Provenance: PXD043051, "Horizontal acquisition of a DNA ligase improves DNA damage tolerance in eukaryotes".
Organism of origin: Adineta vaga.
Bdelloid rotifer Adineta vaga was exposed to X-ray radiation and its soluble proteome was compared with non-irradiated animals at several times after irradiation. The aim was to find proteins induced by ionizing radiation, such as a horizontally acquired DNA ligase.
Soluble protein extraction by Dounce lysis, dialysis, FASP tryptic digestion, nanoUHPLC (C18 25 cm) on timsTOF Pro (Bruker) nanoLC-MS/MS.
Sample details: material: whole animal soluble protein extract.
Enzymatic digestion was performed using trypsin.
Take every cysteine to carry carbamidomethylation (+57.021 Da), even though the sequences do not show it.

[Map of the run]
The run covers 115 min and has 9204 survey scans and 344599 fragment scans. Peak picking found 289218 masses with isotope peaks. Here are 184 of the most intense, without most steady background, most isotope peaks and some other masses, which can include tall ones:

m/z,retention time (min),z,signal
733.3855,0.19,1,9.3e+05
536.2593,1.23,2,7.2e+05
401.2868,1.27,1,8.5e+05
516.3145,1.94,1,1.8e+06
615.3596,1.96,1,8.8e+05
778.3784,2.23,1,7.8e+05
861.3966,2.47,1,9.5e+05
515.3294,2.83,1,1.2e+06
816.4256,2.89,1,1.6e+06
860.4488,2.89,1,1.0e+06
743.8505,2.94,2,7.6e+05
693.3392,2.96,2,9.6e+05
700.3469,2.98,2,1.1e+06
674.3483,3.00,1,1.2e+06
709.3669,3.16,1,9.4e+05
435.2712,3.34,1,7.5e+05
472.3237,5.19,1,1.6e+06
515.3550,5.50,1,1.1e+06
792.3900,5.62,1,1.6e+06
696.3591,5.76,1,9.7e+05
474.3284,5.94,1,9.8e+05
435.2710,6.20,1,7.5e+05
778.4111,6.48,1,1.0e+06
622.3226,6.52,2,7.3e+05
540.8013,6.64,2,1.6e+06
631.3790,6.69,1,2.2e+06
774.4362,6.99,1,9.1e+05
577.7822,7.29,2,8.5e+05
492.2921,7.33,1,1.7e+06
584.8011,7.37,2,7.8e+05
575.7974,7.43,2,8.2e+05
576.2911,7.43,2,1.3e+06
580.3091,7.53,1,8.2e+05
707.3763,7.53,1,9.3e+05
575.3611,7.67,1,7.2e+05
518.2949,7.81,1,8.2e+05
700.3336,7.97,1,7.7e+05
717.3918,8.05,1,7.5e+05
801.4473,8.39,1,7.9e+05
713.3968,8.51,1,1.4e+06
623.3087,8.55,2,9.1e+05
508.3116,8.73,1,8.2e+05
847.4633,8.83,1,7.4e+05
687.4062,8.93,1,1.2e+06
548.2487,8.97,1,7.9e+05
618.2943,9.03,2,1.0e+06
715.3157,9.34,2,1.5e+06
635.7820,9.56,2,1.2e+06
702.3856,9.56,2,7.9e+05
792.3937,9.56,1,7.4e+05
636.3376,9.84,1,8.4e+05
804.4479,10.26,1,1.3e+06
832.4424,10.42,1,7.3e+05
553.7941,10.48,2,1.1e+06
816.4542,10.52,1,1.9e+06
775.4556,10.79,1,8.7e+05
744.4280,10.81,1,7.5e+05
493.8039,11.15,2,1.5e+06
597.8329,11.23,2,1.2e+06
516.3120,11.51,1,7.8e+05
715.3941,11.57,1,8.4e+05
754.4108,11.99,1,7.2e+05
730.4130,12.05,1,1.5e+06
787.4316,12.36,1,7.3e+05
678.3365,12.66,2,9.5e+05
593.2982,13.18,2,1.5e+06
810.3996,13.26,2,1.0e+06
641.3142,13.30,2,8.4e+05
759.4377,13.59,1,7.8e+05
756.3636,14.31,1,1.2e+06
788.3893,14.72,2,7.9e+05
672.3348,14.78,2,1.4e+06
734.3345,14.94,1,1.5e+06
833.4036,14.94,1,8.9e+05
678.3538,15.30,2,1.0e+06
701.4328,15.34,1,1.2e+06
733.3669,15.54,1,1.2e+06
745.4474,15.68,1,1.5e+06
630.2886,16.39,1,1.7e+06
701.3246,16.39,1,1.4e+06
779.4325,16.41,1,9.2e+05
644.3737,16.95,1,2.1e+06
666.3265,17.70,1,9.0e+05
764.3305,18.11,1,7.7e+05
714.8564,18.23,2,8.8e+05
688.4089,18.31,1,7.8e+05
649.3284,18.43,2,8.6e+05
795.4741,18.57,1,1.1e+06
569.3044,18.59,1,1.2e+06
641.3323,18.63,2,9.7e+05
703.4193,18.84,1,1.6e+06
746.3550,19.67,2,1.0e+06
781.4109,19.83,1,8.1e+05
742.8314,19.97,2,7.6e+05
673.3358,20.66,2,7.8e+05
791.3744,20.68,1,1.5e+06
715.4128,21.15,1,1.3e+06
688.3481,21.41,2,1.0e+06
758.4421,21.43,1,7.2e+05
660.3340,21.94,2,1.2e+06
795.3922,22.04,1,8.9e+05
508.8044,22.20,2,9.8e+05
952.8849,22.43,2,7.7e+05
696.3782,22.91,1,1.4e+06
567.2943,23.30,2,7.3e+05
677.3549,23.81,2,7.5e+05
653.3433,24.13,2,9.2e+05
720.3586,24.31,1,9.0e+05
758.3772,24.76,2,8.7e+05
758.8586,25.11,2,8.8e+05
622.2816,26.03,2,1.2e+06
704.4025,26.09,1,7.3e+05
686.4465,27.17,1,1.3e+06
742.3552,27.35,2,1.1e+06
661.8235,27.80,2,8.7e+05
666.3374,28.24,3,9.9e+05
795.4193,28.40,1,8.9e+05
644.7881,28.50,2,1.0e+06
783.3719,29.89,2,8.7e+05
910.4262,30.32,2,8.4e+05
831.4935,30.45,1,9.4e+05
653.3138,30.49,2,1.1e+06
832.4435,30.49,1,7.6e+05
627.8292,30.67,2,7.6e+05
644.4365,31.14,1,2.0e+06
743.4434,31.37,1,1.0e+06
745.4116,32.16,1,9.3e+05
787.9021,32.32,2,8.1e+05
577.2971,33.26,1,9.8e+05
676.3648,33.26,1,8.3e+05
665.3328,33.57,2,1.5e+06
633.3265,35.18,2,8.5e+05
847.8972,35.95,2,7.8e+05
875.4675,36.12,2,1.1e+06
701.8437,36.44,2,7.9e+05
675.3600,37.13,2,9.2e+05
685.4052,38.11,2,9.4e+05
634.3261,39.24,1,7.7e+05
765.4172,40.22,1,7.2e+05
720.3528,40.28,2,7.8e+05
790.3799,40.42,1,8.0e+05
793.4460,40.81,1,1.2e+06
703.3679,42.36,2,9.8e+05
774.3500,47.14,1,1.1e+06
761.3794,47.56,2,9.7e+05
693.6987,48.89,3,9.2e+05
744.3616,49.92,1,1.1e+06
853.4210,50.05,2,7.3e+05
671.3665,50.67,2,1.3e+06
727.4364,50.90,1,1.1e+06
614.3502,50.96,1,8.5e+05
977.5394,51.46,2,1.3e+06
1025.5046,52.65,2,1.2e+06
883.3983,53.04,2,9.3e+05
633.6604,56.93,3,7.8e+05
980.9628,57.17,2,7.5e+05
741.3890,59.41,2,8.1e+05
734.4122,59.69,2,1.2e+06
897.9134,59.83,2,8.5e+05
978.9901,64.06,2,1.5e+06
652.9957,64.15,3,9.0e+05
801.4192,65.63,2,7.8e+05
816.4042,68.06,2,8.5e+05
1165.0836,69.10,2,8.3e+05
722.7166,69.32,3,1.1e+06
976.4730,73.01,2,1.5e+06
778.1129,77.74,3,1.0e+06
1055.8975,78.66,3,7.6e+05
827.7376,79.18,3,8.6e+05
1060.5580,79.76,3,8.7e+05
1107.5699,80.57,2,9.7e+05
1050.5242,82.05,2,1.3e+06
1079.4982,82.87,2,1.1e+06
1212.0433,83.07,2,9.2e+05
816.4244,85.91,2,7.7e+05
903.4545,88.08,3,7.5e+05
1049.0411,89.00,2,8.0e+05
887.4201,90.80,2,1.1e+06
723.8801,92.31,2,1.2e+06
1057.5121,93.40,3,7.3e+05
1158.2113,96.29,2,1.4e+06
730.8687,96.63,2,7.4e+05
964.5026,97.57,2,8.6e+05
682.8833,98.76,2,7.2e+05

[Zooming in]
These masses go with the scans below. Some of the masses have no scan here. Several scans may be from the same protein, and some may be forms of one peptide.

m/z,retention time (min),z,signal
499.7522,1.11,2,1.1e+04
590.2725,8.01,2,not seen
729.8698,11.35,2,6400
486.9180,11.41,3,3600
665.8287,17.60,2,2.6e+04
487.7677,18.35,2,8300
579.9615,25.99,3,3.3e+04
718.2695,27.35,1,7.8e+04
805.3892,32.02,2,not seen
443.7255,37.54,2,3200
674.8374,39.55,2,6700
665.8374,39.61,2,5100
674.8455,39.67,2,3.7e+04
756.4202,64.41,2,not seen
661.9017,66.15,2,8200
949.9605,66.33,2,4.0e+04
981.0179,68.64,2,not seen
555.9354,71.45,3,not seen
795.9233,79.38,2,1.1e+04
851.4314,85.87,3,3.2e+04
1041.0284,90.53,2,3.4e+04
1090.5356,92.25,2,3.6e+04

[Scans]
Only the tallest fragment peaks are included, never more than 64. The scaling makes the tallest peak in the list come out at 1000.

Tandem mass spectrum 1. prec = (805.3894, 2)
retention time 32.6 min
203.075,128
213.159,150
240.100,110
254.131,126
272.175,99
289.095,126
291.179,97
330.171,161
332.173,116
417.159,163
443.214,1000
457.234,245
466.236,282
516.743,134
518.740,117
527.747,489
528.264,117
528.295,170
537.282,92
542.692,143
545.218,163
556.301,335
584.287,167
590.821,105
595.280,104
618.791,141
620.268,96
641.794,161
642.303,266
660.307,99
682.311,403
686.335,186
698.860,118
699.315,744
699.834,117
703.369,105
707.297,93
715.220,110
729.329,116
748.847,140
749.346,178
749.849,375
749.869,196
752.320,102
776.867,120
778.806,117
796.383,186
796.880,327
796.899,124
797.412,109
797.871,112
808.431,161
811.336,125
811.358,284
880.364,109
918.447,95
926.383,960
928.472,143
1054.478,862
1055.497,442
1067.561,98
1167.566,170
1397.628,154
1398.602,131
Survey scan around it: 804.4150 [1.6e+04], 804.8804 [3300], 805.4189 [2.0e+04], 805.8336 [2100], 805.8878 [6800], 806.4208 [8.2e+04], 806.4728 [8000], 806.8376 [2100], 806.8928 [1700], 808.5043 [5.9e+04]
Call: IVDDLKDESEQYR
Certainty: 99%
Source protein: Splicing factor 3B subunit 1 (EDS130_LOCUS10705, A0A814AUC1, Adineta ricciae)
Assigned peaks: 213.16 [b2], 443.21 [b4], 466.24 [y3], 518.74 [y8-18(2+)], 527.75 [y8(2+)], 556.30 [b5], 584.29 [y9(2+)], 595.28 [y4], 641.79 [y10(2+)], 682.31 [y5], 699.32 [y11(2+)], 748.85 [y12(2+)], 749.35 [y12(2+) 13C], 796.38 [p-18(2+)], 796.88 [p-17(2+)], 811.36 [y6], 926.38 [y7], 928.47 [b8], 1054.48 [y8], 1167.57 [y9], 1397.63 [y11]

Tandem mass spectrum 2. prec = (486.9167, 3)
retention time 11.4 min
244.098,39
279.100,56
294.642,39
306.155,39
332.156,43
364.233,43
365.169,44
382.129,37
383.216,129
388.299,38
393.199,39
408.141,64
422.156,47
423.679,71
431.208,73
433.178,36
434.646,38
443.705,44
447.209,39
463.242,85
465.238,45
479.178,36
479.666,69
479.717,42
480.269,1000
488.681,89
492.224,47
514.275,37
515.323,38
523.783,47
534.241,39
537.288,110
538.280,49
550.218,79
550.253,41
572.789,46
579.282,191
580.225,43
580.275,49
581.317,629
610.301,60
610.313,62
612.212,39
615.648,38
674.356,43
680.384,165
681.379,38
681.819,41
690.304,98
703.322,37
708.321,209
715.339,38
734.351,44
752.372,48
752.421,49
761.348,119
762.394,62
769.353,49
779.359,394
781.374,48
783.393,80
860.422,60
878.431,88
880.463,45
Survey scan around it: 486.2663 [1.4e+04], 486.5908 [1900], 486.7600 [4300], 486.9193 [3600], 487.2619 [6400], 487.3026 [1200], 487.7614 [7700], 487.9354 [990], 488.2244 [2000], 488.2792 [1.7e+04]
Call: KTAYDEAVTPAHR
Certainty: 99%
Source protein: Splicing factor 3B subunit 1 (EDS130_LOCUS10705, A0A814AUC1, Adineta ricciae)
Assigned peaks: 279.10 [int YD], 306.16 [int PAH], 383.22 [y3], 408.14 [int YDE], 431.21 [b8-17(2+)], 463.24 [y4-17], 479.18 [int AYDE], 480.27 [y4], 579.28 [b5], 581.32 [y5], 680.38 [y6], 690.30 [b6-18], 708.32 [b6], 761.35 [b7-18], 779.36 [b7], 860.42 [b8-18], 878.43 [b8], 880.46 [y8]

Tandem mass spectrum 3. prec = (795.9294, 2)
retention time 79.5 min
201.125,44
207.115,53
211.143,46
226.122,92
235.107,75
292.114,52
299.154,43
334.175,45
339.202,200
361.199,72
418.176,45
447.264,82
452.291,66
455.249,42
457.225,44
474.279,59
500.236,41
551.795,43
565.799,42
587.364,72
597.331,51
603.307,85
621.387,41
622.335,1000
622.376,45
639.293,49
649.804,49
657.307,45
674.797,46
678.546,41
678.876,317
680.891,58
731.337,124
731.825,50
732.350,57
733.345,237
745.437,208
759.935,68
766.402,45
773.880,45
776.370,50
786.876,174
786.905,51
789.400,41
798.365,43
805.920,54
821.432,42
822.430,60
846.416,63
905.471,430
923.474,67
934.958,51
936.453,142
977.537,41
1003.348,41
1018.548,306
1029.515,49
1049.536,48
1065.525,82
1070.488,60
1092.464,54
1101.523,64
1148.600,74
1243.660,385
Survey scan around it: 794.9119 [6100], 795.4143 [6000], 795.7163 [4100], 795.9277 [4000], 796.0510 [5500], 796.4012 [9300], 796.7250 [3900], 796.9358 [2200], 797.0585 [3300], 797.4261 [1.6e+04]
Call: AYLPQICGTILWR
Certainty: 99%
Source protein: a variant or close relative of Splicing factor 3B subunit 1 (EDS130_LOCUS10705, A0A814AUC1, Adineta ricciae)
Assigned peaks: 207.12 [a2], 211.14 [int LP], 235.11 [b2], 339.20 [int LPQ], 361.20 [y2], 474.28 [y3], 587.36 [y4], 622.34 [y10(2+)], 678.88 [y11(2+)], 745.44 [y6], 846.42 [b7], 905.47 [y7], 1018.55 [y8], 1243.66 [y10]

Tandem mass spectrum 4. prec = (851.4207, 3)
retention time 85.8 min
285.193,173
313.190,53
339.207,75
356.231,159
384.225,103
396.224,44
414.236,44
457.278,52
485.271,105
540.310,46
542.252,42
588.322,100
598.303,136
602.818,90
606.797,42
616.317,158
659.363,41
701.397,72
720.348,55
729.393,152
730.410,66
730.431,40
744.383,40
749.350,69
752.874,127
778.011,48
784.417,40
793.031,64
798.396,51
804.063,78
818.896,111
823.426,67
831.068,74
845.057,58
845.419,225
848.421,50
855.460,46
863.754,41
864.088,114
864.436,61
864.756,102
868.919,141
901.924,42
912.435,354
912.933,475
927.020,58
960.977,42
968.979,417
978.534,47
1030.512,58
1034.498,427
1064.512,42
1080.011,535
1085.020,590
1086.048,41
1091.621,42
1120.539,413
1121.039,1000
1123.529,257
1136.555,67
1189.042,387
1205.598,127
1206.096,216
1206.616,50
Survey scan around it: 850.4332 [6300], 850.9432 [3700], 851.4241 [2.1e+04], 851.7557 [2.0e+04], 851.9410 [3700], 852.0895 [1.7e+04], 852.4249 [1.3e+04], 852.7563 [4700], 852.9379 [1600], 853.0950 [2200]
Call: AAGLATMISTMRPDIDNLDEYVR
Certainty: 90%
Source protein: Splicing factor 3B subunit 1 (EDS130_LOCUS10705, A0A814AUC1, Adineta ricciae)
Assigned peaks: 285.19 [a4], 313.19 [b4], 356.23 [a5], 384.23 [b5], 457.28 [a6], 485.27 [b6], 588.32 [a7], 598.30 [b7-18], 602.82 [b12(2+)], 616.32 [b7], 729.39 [b8], 752.87 [y12(2+)], 804.06 [y21(3+)], 845.42 [p-18(3+)], 868.92 [y14(2+)], 912.44 [y15(2+)], 912.93 [y15(2+) 13C], 968.98 [y16(2+)], 1030.51 [b11-18], 1034.50 [y17(2+)], 1085.02 [y18(2+)], 1120.54 [y19(2+)], 1121.04 [y19(2+) 13C], 1136.56 [y9], 1205.60 [y21(2+)], 1206.10 [y21(2+) 13C]

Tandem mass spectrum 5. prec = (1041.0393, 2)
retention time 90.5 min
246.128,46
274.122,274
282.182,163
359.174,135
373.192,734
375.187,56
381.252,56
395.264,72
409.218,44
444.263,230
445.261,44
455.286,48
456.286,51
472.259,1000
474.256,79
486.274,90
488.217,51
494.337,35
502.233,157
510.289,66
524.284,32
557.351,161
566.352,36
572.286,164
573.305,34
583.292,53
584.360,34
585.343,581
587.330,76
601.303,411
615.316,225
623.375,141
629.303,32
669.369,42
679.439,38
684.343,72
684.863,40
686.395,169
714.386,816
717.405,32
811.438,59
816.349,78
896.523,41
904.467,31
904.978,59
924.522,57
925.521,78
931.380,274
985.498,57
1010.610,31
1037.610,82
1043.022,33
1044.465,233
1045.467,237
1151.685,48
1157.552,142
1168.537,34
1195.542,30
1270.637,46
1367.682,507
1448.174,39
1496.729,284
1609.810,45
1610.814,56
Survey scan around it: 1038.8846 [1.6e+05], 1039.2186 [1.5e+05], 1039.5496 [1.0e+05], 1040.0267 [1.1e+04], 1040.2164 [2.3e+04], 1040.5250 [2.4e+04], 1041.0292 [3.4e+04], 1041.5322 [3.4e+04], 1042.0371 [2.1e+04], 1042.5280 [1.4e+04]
Call: ICVVIEPLLIDEDYYAR
Certainty: 99%
Source protein: Splicing factor 3B subunit 1 (EDS130_LOCUS10705, A0A814AUC1, Adineta ricciae)
Assigned peaks: 246.13 [a2], 274.12 [b2], 359.17 [int CVV], 373.19 [b3], 409.22 [y3], 444.26 [a4], 455.29 [int LLID], 472.26 [b4], 557.35 [a5], 572.29 [y4], 585.34 [b5], 684.34 [y11(2+)], 686.40 [a6], 714.39 [b6], 811.44 [b7], 816.35 [y6], 896.52 [a8], 904.47 [y15(2+)], 924.52 [b8], 931.38 [y7], 1037.61 [b9], 1044.47 [y8], 1045.47 [y8 13C], 1157.55 [y9], 1270.64 [y10], 1367.68 [y11], 1496.73 [y12], 1609.81 [y13], 1610.81 [y13 13C]

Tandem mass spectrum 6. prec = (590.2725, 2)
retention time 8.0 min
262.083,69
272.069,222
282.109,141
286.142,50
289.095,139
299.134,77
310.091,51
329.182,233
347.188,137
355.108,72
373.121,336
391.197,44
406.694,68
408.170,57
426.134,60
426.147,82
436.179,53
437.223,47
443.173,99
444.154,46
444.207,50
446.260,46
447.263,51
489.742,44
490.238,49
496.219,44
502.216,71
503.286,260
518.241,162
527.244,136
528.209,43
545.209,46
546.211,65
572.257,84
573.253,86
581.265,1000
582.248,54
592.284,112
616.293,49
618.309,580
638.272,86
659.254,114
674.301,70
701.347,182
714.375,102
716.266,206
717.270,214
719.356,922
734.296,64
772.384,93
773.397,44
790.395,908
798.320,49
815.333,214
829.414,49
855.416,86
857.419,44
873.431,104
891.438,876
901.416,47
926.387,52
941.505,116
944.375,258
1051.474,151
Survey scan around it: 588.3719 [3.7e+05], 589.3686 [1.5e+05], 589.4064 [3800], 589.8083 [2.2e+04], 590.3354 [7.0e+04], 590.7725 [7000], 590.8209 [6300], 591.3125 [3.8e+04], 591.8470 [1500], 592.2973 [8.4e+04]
Call: QCTATDGVEAK
Certainty: 99%
Source protein: Splicing factor 3B subunit 1 (EDS130_LOCUS10705, A0A814AUC1, Adineta ricciae)
Assigned peaks: 262.08 [int CT], 272.07 [b2-17], 289.10 [b2], 329.18 [y3-18], 347.19 [y3], 373.12 [b3-17], 437.22 [y9-18(2+)], 443.17 [b4-18], 444.15 [b4-17], 446.26 [y4], 503.29 [y5], 545.21 [b5-17], 581.27 [p-18(2+)], 618.31 [y6], 659.25 [b6-18], 701.35 [y7-18], 716.27 [b7-18], 719.36 [y7], 772.38 [y8-18], 790.40 [y8], 815.33 [b8-18], 873.43 [y9-18], 891.44 [y9], 944.38 [b9-18], 1051.47 [y10]

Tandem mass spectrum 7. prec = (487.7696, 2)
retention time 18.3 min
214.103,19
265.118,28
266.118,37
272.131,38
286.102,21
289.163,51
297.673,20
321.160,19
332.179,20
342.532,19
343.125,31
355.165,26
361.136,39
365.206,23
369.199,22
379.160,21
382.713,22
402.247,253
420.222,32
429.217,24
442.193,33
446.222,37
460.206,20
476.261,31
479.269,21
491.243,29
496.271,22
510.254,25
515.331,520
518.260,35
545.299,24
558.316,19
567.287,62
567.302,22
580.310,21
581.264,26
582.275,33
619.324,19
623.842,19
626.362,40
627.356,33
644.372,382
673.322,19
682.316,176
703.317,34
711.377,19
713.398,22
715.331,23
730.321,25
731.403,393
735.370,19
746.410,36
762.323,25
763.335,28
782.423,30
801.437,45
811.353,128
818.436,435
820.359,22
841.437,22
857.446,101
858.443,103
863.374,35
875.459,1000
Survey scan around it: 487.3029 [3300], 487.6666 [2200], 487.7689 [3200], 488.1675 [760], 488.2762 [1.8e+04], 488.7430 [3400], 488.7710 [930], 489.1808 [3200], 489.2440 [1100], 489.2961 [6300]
Call: VGSSEIINR
Certainty: 99%
Source protein: Splicing factor 3B subunit 1 (EDS130_LOCUS10705, A0A814AUC1, Adineta ricciae)
Assigned peaks: 272.13 [y2-17], 289.16 [y2], 361.14 [int GSSE], 402.25 [y3], 442.19 [b5-18], 460.21 [b5], 515.33 [y4], 626.36 [y5-18], 644.37 [y5], 713.40 [y6-18], 731.40 [y6], 818.44 [y7], 857.45 [y8-18], 858.44 [y8-18 13C], 875.46 [y8]

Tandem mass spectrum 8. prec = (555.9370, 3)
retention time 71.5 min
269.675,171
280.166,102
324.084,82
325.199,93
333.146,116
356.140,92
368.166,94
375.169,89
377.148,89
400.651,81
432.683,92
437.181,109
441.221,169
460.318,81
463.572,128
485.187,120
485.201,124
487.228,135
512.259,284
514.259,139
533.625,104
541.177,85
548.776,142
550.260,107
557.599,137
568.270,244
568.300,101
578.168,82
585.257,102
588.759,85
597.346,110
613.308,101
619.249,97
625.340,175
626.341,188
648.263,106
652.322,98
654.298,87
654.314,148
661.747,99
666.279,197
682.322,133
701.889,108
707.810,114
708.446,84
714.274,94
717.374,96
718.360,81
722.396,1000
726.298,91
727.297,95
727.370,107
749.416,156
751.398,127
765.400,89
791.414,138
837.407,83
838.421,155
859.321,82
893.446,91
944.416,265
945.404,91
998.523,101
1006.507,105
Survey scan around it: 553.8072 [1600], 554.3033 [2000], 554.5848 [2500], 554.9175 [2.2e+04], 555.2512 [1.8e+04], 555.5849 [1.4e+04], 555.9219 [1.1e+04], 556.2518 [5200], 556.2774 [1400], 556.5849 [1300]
Call: PNIDQNFDPLAEHR
Certainty: 99%
Source protein: a variant or close relative of Splicing factor 3B subunit 1 (EDS130_LOCUS10705, A0A814AUC1, Adineta ricciae)
Assigned peaks: 377.15 [int NFD], 441.22 [y3], 512.26 [y4], 550.26 [p-17(3+)], 568.27 [b5], 625.34 [y5], 682.32 [b6], 722.40 [y6], 837.41 [y7], 944.42 [b8]

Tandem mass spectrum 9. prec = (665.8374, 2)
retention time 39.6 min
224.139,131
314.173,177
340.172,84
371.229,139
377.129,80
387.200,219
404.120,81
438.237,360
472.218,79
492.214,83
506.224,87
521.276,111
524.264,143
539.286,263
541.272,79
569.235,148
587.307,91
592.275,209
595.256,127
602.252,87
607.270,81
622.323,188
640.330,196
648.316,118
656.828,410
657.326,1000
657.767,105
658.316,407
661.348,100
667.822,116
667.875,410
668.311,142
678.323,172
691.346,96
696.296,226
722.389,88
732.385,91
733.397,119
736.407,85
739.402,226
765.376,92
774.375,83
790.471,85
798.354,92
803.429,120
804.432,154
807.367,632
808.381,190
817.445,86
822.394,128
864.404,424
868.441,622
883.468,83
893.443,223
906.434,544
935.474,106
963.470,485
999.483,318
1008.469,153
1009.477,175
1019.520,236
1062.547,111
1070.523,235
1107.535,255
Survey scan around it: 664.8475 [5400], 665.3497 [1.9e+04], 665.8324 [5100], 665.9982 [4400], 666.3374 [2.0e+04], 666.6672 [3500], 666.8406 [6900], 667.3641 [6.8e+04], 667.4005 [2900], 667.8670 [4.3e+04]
Call: unidentified

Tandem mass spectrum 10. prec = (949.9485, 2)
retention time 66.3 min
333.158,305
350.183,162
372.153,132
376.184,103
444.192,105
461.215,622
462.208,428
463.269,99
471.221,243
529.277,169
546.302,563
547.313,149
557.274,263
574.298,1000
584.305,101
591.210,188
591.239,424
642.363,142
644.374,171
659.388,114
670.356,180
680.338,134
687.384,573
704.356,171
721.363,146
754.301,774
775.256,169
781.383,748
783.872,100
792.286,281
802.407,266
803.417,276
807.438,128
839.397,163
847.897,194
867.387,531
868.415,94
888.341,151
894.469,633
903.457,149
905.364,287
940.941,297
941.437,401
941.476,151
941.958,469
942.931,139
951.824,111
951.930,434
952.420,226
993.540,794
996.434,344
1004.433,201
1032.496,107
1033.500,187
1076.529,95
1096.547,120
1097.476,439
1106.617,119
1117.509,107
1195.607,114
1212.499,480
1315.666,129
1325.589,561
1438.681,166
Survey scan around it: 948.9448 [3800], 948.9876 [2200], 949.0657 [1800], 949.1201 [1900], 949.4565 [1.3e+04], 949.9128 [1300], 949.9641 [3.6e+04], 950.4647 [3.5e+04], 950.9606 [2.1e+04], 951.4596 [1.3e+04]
Call: unassigned

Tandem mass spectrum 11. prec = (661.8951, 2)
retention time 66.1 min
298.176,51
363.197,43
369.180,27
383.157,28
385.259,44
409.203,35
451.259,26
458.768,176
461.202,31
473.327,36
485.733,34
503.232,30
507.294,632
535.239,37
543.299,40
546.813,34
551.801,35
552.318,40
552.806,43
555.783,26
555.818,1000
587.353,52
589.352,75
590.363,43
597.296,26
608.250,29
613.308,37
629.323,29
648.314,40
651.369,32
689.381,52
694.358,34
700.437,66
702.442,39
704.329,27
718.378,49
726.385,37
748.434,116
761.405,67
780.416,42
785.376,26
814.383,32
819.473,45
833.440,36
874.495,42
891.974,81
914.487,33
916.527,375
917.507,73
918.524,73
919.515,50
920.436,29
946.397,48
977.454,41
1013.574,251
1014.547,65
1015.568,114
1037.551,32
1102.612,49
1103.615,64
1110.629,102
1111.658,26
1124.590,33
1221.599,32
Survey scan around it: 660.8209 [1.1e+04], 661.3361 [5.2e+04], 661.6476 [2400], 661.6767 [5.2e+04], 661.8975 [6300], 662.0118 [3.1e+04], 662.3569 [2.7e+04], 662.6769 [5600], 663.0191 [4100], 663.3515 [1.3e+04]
Call: VLPPPASYIPIR
Certainty: 95%
Source protein: a variant or close relative of Splicing factor 3B subunit 1 (EDS130_LOCUS10705, A0A814AUC1, Adineta ricciae)
Assigned peaks: 385.26 [y3], 458.77 [y8(2+)], 507.29 [y9(2+)], 546.81 [y10-18(2+)], 555.82 [y10(2+)], 748.43 [y6], 819.47 [y7], 916.53 [y8], 1013.57 [y9], 1110.63 [y10]

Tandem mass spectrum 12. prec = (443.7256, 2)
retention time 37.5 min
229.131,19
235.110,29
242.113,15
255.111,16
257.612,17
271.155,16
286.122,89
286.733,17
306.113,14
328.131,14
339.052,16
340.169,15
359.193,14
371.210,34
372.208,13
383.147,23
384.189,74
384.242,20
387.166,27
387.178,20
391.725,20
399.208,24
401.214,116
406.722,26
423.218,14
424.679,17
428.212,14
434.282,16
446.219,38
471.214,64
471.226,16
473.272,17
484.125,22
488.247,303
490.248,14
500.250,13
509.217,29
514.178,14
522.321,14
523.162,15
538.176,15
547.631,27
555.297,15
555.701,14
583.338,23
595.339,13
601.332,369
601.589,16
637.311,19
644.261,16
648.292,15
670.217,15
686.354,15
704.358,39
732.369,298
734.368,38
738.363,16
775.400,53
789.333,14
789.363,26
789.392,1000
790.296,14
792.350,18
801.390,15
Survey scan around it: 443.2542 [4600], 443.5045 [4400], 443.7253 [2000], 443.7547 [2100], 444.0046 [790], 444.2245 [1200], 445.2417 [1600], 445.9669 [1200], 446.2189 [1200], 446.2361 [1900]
Call: PGMISPER
Certainty: 99%
Source protein: Splicing factor 3B subunit 1 (EDS130_LOCUS10705, A0A814AUC1, Adineta ricciae)
Assigned peaks: 286.12 [b3], 371.21 [a4], 384.19 [y3-17], 399.21 [b4], 401.21 [y3], 488.25 [y4], 601.33 [y5], 732.37 [y6], 789.39 [y7]

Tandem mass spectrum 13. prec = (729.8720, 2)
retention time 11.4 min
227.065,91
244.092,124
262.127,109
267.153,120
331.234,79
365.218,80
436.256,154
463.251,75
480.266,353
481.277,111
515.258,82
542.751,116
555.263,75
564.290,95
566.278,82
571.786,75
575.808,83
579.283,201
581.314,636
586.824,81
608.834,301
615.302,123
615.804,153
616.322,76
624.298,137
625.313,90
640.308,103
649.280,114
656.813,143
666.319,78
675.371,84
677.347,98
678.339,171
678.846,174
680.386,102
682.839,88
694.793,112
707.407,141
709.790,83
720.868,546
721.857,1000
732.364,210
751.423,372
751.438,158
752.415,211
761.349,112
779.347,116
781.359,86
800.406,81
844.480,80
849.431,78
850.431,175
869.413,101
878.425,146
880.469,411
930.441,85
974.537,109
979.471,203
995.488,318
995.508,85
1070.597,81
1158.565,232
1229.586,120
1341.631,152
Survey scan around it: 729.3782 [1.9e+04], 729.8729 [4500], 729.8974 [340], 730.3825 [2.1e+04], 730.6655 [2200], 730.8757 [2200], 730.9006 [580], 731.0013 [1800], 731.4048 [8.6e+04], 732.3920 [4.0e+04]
The same neutral mass as scan 2, in a different charge state and at about the same time. The peaks in common include scan 2's b5, b7, b8, y4, y5, y6 and y8.
Call: KTAYDEAVTPAHR
Certainty: 99%
Source protein: Splicing factor 3B subunit 1 (EDS130_LOCUS10705, A0A814AUC1, Adineta ricciae)
Assigned peaks: 480.27 [y4], 564.29 [y5-17], 579.28 [b5], 581.31 [y5], 615.30 [y11(2+)], 615.80 [y11(2+) 13C], 656.81 [y12-18(2+)], 680.39 [y6], 720.87 [p-18(2+)], 751.42 [y7], 761.35 [b7-18], 779.35 [b7], 850.43 [a8], 878.43 [b8], 880.47 [y8], 979.47 [b9], 995.49 [y9], 1158.57 [y10], 1229.59 [y11]

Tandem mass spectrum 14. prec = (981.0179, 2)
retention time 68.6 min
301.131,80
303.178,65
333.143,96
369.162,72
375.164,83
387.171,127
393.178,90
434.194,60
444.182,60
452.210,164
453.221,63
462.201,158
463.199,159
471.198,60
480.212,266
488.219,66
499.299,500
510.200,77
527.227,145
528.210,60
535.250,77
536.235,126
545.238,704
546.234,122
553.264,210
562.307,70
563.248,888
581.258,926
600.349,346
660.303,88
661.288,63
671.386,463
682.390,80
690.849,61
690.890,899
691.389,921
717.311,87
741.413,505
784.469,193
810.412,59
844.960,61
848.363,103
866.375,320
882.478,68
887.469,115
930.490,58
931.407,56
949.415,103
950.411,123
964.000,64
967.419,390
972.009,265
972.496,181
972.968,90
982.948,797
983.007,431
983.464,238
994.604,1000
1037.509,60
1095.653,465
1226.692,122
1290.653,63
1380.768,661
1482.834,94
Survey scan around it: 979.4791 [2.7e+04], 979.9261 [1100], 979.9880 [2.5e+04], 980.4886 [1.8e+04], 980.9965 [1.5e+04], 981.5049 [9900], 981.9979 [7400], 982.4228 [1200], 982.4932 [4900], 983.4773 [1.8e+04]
Call: TSSGFTPGMTPIIATPVGAR
Certainty: 99%
Source protein: a variant or close relative of Splicing factor 3B subunit 1 (EDS130_LOCUS10705, A0A814AUC1, Adineta ricciae)
Assigned peaks: 303.18 [y3], 333.14 [b4], 387.17 [int TPGM], 393.18 [int SGFT], 462.20 [b5-18], 480.21 [b5], 499.30 [y5], 553.26 [a6], 563.25 [b6-18], 581.26 [b6], 600.35 [y6], 660.30 [b7-18], 671.39 [y7], 690.89 [y14(2+)], 691.39 [y14(2+) 13C], 741.41 [y15(2+)], 784.47 [y8], 848.36 [b9-18], 866.38 [b9], 930.49 [y19(2+)], 949.42 [b10-18], 950.41 [b10-18 13C], 967.42 [b10], 972.01 [p-18(2+)], 972.50 [p-17(2+)], 994.60 [y10], 1095.65 [y11], 1226.69 [y12], 1290.65 [b13], 1380.77 [y14]

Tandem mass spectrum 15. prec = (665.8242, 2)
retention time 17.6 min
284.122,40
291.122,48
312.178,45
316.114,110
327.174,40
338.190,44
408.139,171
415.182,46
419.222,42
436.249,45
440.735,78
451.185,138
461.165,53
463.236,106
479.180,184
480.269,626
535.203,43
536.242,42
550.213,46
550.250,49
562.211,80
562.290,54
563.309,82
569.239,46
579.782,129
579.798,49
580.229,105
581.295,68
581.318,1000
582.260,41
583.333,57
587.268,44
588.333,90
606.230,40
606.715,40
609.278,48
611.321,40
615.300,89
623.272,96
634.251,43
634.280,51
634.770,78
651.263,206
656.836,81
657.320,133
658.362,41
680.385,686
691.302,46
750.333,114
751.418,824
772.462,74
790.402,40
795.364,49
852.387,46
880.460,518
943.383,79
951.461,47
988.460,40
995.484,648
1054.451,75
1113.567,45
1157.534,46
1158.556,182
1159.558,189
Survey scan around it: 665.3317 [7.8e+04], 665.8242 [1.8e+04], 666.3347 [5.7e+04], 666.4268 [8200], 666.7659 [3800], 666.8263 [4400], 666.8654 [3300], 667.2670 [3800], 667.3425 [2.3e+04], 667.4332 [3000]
Against scan 2, this peptide measures about 128.09 Da lighter. Shared peaks include that scan's y4, y5, y6 and y8. Shifted by that mass: that scan's b5 to 451.19 (b4 here), b6 to 580.23 (b5 here), b7 to 651.26 (b6 here), b8 to 750.33 (b7 here).
Call: TAYDEAVTPAHR
Certainty: 99%
Source protein: Splicing factor 3B subunit 1 (EDS130_LOCUS10705, A0A814AUC1, Adineta ricciae)
Assigned peaks: 312.18 [y2], 316.11 [int DEA], 408.14 [int YDE], 415.18 [int DEAV], 440.74 [y8(2+)], 451.19 [b4], 463.24 [y4-17], 479.18 [int AYDE], 480.27 [y4], 562.21 [b5-18], 563.31 [y5-18], 579.78 [y10(2+)], 580.23 [b5], 581.32 [y5], 615.30 [y11(2+)], 623.27 [a6], 651.26 [b6], 680.39 [y6], 750.33 [b7], 751.42 [y7], 880.46 [y8], 995.48 [y9], 1158.56 [y10], 1159.56 [y10 13C]

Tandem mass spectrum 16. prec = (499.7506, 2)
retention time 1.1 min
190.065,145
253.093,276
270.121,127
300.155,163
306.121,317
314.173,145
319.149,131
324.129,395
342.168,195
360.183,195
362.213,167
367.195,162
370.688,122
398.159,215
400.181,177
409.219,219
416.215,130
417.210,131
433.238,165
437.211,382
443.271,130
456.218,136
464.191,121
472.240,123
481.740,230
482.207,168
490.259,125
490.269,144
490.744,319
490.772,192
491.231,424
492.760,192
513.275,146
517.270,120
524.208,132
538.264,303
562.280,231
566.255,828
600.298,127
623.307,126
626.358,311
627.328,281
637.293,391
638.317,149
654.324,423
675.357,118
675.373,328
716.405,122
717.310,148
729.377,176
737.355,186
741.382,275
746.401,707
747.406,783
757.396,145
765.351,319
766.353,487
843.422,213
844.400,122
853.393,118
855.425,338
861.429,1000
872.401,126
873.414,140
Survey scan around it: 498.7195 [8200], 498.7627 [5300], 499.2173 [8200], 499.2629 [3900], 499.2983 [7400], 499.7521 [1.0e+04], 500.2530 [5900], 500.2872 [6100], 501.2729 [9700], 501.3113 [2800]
Call: HDAIEAQSK
Certainty: 99%
Source protein: Splicing factor 3B subunit 1 (EDS130_LOCUS10705, A0A814AUC1, Adineta ricciae)
Assigned peaks: 253.09 [b2], 300.16 [int DAI], 306.12 [b3-18], 319.15 [b6(2+)], 324.13 [b3], 409.22 [a4], 416.22 [y4-17], 433.24 [y4], 437.21 [b4], 490.74 [p-18(2+)], 491.23 [p-17(2+)], 562.28 [y5], 566.26 [b5], 637.29 [b6], 729.38 [y7-17], 737.36 [a7], 746.40 [y7], 765.35 [b7], 843.42 [y8-18], 844.40 [y8-17], 861.43 [y8]

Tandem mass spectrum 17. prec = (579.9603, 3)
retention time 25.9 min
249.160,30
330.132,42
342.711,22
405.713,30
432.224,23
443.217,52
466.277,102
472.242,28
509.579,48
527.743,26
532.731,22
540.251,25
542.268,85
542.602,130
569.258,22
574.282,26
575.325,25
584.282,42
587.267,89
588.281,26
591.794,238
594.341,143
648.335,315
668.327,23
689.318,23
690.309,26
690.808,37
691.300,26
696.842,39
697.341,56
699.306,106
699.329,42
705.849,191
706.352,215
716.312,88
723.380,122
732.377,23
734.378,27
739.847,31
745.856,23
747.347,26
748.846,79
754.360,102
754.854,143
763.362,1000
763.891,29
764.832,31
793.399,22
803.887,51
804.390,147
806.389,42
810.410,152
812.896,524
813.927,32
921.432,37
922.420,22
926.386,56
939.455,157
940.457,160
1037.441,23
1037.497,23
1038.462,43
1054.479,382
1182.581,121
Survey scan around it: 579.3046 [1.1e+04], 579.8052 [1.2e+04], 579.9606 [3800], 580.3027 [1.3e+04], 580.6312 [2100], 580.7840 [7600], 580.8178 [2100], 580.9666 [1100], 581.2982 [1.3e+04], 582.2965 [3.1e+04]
Against scan 1, the neutral mass is about 128.09 Da heavier. Shared peaks include scan 1's b4. Moved by the same mass: that scan's y3 to 594.34 (y4 here), y4 to 723.38 (y5 here), y5 to 810.41 (y6 here), y6 to 939.46 (y7 here), y7 to 1054.48 (y8 here).
Call: IVDDLKDESEQYRK
Certainty: 99%
Source protein: Splicing factor 3B subunit 1 (EDS130_LOCUS10705, A0A814AUC1, Adineta ricciae)
Assigned peaks: 330.13 [int VDD], 405.71 [y6(2+)], 443.22 [b4], 466.28 [y3], 472.24 [int DDLK], 527.74 [y8(2+)], 542.27 [y13(3+)], 542.60 [y13(3+) 13C], 574.28 [p-17(3+)], 591.79 [y9(2+)], 594.34 [y4], 648.34 [y10(2+)], 696.84 [y11-18(2+)], 697.34 [y11-17(2+)], 705.85 [y11(2+)], 706.35 [y5-17], 723.38 [y5], 754.36 [y12-18(2+)], 754.85 [y12-17(2+)], 763.36 [y12(2+)], 803.89 [y13-18(2+)], 804.39 [y13-17(2+)], 810.41 [y6], 812.90 [y13(2+)], 922.42 [y7-17], 939.46 [y7], 940.46 [y7 13C], 1054.48 [y8], 1182.58 [y9]

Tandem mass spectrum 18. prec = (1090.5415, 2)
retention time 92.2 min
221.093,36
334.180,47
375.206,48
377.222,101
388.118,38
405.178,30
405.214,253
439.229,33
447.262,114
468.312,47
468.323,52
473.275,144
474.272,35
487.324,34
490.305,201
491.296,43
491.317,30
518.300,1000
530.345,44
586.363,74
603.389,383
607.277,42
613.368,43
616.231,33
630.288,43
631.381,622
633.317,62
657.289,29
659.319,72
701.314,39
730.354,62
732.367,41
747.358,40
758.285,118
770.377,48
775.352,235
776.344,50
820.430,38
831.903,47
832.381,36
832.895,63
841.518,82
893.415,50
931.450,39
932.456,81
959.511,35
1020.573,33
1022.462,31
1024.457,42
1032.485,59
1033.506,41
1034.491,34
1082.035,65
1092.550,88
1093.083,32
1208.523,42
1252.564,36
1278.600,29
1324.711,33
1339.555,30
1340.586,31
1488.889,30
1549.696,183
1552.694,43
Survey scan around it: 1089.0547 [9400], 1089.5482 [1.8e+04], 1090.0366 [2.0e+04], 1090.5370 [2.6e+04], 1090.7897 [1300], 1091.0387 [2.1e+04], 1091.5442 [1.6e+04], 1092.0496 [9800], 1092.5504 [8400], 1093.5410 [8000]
Call: AIGYLIPLMDAEYAGYYTR
Certainty: 99%
Source protein: Splicing factor 3B subunit 1 (EDS130_LOCUS10705, A0A814AUC1, Adineta ricciae)
Assigned peaks: 221.09 [int GY], 405.21 [b4], 439.23 [y3], 447.26 [int IGYL], 490.31 [a5], 518.30 [b5], 603.39 [a6], 613.37 [b6-18], 631.38 [b6], 657.29 [int PLMDAE], 659.32 [y5], 730.35 [y6], 775.35 [y13(2+)], 831.90 [y14(2+)], 841.52 [b8], 893.42 [y7], 1022.46 [y8], 1082.04 [p-17(2+)], 1208.52 [y10], 1339.56 [y11], 1549.70 [y13]

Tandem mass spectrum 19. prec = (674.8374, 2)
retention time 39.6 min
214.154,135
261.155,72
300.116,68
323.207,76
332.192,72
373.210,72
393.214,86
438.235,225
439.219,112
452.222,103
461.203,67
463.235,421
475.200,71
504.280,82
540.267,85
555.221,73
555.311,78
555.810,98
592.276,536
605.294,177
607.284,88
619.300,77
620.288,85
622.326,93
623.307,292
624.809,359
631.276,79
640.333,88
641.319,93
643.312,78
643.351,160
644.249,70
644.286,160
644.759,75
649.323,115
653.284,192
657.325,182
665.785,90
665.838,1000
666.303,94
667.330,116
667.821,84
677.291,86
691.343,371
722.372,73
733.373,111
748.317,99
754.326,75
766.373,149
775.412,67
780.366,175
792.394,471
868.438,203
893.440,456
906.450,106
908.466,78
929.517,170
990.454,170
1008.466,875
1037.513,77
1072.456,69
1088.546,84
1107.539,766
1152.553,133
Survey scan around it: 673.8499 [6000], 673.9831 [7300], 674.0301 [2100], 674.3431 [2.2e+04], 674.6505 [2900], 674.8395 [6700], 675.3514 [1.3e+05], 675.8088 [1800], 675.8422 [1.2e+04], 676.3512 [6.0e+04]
Call: QLVDTTVEMANK
Certainty: 90%
Source protein: Splicing factor 3B subunit 1 (EDS130_LOCUS10705, A0A814AUC1, Adineta ricciae)
Assigned peaks: 214.15 [a2], 261.16 [y2], 323.21 [b3-18], 332.19 [y3], 438.24 [b4-18], 439.22 [b4-17], 463.24 [y4], 540.27 [b5-17], 592.28 [y5], 640.33 [b6-18], 641.32 [b6-17], 665.84 [p-18(2+)], 691.34 [y6], 792.39 [y7], 868.44 [b8-18], 893.44 [y8], 990.45 [y9-18], 1008.47 [y9], 1107.54 [y10]

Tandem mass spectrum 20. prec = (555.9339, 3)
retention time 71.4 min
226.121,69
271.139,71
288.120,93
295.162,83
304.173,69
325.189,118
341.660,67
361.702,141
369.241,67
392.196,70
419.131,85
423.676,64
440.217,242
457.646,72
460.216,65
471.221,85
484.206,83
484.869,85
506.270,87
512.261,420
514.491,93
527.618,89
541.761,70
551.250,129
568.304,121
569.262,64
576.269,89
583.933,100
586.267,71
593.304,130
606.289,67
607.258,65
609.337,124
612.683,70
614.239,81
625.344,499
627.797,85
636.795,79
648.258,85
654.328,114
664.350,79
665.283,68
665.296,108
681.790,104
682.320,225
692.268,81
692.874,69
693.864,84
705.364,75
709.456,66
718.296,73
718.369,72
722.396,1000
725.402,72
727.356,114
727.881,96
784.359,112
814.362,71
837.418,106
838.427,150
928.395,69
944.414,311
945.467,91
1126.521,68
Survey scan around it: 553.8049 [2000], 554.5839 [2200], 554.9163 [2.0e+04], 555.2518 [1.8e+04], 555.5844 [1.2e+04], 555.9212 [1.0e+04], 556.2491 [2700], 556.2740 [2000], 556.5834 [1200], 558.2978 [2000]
The same precursor as scan 8 and at about the same time. The peaks in common include that scan's b6, b8, y4, y5, y6 and y7.
Call: PNIDQNFDPLAEHR
Certainty: 99%
Source protein: a variant or close relative of Splicing factor 3B subunit 1 (EDS130_LOCUS10705, A0A814AUC1, Adineta ricciae)
Assigned peaks: 304.17 [y5-18(2+)], 325.19 [b3], 361.70 [y6(2+)], 440.22 [b4], 471.22 [int NIDQ], 512.26 [y4], 551.25 [b5-17], 625.34 [y5], 654.33 [a6], 665.28 [b6-17], 682.32 [b6], 705.36 [y6-17], 722.40 [y6], 837.42 [y7], 944.41 [b8]

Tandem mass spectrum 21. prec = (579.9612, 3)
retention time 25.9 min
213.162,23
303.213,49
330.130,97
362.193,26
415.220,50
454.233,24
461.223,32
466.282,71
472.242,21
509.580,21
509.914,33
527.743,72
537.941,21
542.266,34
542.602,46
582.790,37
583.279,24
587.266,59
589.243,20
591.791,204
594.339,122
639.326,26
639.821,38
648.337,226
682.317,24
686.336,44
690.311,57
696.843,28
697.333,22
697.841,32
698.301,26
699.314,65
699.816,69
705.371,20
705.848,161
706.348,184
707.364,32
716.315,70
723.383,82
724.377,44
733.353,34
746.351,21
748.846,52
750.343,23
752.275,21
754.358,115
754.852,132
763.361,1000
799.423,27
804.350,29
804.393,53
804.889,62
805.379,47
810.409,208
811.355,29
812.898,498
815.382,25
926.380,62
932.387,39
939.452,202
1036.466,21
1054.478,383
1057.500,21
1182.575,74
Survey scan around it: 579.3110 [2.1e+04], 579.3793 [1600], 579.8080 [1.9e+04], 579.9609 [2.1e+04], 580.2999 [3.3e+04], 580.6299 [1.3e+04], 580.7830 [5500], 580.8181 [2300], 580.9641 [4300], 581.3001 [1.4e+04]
The same precursor as scan 17 and at about the same time. Recurring here: that scan's y8(2+), y9, y9(2+), y10(2+), y11(2+), y12(2+), y13(2+) and y13(3+).
Call: IVDDLKDESEQYRK
Certainty: 99%
Source protein: Splicing factor 3B subunit 1 (EDS130_LOCUS10705, A0A814AUC1, Adineta ricciae)
Assigned peaks: 213.16 [b2], 303.21 [y2], 330.13 [int VDD], 362.19 [y5(2+)], 461.22 [y7-18(2+)], 466.28 [y3], 472.24 [int DDLK], 527.74 [y8(2+)], 542.27 [y13(3+)], 542.60 [y13(3+) 13C], 582.79 [y9-18(2+)], 583.28 [y9-17(2+)], 591.79 [y9(2+)], 594.34 [y4], 639.33 [y10-18(2+)], 639.82 [y10-17(2+)], 648.34 [y10(2+)], 696.84 [y11-18(2+)], 697.33 [y11-17(2+)], 705.37 [y5-18], 705.85 [y11(2+)], 706.35 [y5-17], 723.38 [y5], 754.36 [y12-18(2+)], 754.85 [y12-17(2+)], 763.36 [y12(2+)], 799.42 [b7], 804.39 [y13-17(2+)], 804.89 [y13-17(2+) 13C], 810.41 [y6], 812.90 [y13(2+)], 939.45 [y7], 1036.47 [y8-18], 1054.48 [y8], 1182.58 [y9]

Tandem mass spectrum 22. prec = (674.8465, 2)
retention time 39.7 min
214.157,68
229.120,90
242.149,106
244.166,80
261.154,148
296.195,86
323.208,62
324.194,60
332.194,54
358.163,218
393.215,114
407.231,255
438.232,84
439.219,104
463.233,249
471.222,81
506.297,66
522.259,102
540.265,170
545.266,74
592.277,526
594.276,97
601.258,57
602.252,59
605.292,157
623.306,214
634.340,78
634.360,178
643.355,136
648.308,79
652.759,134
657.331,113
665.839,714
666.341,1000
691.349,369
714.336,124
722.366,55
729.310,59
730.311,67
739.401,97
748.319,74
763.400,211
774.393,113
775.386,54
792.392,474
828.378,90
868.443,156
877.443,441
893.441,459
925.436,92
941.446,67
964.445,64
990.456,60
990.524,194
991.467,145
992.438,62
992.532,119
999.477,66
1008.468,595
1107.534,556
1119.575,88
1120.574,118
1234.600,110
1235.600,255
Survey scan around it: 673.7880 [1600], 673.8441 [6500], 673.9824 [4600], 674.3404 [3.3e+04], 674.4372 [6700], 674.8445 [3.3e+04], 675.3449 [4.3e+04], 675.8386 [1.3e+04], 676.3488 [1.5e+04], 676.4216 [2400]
Same precursor as scan 19 and at about the same time. Recurring here: that scan's y3, y4, y5, y6, y7, y8, y9 and y10.
Call: QLVDTTVEMANK
Certainty: 99%
Source protein: Splicing factor 3B subunit 1 (EDS130_LOCUS10705, A0A814AUC1, Adineta ricciae)
Assigned peaks: 214.16 [a2], 229.12 [int VE], 242.15 [b2], 261.15 [y2], 323.21 [b3-18], 324.19 [b3-17], 332.19 [y3], 438.23 [b4-18], 439.22 [b4-17], 463.23 [y4], 540.27 [b5-17], 545.27 [y10-18(2+)], 592.28 [y5], 665.84 [p-18(2+)], 666.34 [p-18(2+) 13C], 691.35 [y6], 739.40 [b7-18], 792.39 [y7], 868.44 [b8-18], 893.44 [y8], 990.46 [y9-18], 999.48 [b9-18], 1008.47 [y9], 1107.53 [y10]

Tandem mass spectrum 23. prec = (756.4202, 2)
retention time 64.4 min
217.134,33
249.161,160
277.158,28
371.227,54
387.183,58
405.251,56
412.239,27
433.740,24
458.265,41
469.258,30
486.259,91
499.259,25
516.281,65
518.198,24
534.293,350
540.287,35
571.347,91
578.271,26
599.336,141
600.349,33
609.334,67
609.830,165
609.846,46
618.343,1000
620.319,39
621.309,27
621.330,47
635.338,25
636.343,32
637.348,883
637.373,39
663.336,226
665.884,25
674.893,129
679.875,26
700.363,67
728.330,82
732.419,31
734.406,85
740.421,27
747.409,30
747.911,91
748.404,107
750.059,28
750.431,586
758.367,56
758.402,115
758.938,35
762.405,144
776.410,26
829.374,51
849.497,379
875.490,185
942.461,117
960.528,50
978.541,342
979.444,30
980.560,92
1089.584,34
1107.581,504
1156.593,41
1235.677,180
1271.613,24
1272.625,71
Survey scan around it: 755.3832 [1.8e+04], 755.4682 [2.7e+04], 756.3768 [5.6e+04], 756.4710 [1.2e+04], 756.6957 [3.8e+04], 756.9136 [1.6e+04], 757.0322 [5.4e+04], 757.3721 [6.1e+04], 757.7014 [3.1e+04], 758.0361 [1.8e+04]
Call: YIKEEVLPAFFR
Certainty: 99%
Source protein: Splicing factor 3B subunit 1 (EDS130_LOCUS10705, A0A814AUC1, Adineta ricciae)
Assigned peaks: 249.16 [a2], 277.16 [b2], 371.23 [int IKE], 405.25 [b3], 469.26 [y3], 486.26 [int KEEV], 516.28 [b4-18], 534.29 [b4], 540.29 [y4], 609.33 [y10-18(2+)], 609.83 [y10-17(2+)], 618.34 [y10(2+)], 620.32 [y5-17], 635.34 [a5], 637.35 [y5], 663.34 [b5], 665.88 [y11-18(2+)], 674.89 [y11(2+)], 734.41 [a6], 747.41 [p-18(2+)], 747.91 [p-17(2+)], 750.43 [y6], 762.41 [b6], 849.50 [y7], 875.49 [b7], 960.53 [y8-18], 978.54 [y8], 1089.58 [y9-18], 1107.58 [y9], 1235.68 [y10]

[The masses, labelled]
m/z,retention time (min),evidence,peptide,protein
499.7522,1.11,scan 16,HDAIEAQSK,Splicing factor 3B subunit 1 (A0A814AUC1)
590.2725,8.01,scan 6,QCTATDGVEAK,Splicing factor 3B subunit 1 (A0A814AUC1)
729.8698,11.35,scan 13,KTAYDEAVTPAHR,Splicing factor 3B subunit 1 (A0A814AUC1)
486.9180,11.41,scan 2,KTAYDEAVTPAHR,Splicing factor 3B subunit 1 (A0A814AUC1)
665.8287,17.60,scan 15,TAYDEAVTPAHR,Splicing factor 3B subunit 1 (A0A814AUC1)
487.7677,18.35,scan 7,VGSSEIINR,Splicing factor 3B subunit 1 (A0A814AUC1)
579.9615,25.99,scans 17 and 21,IVDDLKDESEQYRK,Splicing factor 3B subunit 1 (A0A814AUC1)
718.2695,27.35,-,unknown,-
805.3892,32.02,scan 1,IVDDLKDESEQYR,Splicing factor 3B subunit 1 (A0A814AUC1)
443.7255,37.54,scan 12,PGMISPER,Splicing factor 3B subunit 1 (A0A814AUC1)
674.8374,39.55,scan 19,QLVDTTVEMANK,Splicing factor 3B subunit 1 (A0A814AUC1)
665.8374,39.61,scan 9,unknown,-
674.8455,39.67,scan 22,QLVDTTVEMANK,Splicing factor 3B subunit 1 (A0A814AUC1)
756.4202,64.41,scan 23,YIKEEVLPAFFR,Splicing factor 3B subunit 1 (A0A814AUC1)
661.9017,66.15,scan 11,VLPPPASYIPIR,a variant or close relative of Splicing factor 3B subunit 1 (A0A814AUC1)
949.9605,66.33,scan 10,unknown,-
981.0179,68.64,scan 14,TSSGFTPGMTPIIATPVGAR,a variant or close relative of Splicing factor 3B subunit 1 (A0A814AUC1)
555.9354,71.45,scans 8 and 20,PNIDQNFDPLAEHR,a variant or close relative of Splicing factor 3B subunit 1 (A0A814AUC1)
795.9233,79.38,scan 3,AYLPQICGTILWR,a variant or close relative of Splicing factor 3B subunit 1 (A0A814AUC1)
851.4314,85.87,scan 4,AAGLATMISTMRPDIDNLDEYVR,Splicing factor 3B subunit 1 (A0A814AUC1)
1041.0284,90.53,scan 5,ICVVIEPLLIDEDYYAR,Splicing factor 3B subunit 1 (A0A814AUC1)
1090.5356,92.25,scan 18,AIGYLIPLMDAEYAGYYTR,Splicing factor 3B subunit 1 (A0A814AUC1)

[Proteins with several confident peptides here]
- Scans 1, 2, 3, 4, 5, 6, 7, 8, 11, 12, 13, 14, 15, 16, 17, 18, 19, 20, 21, 22 and 23: 17 peptides of Splicing factor 3B subunit 1 (EDS130_LOCUS10705, A0A814AUC1, Adineta ricciae) or of its close relatives.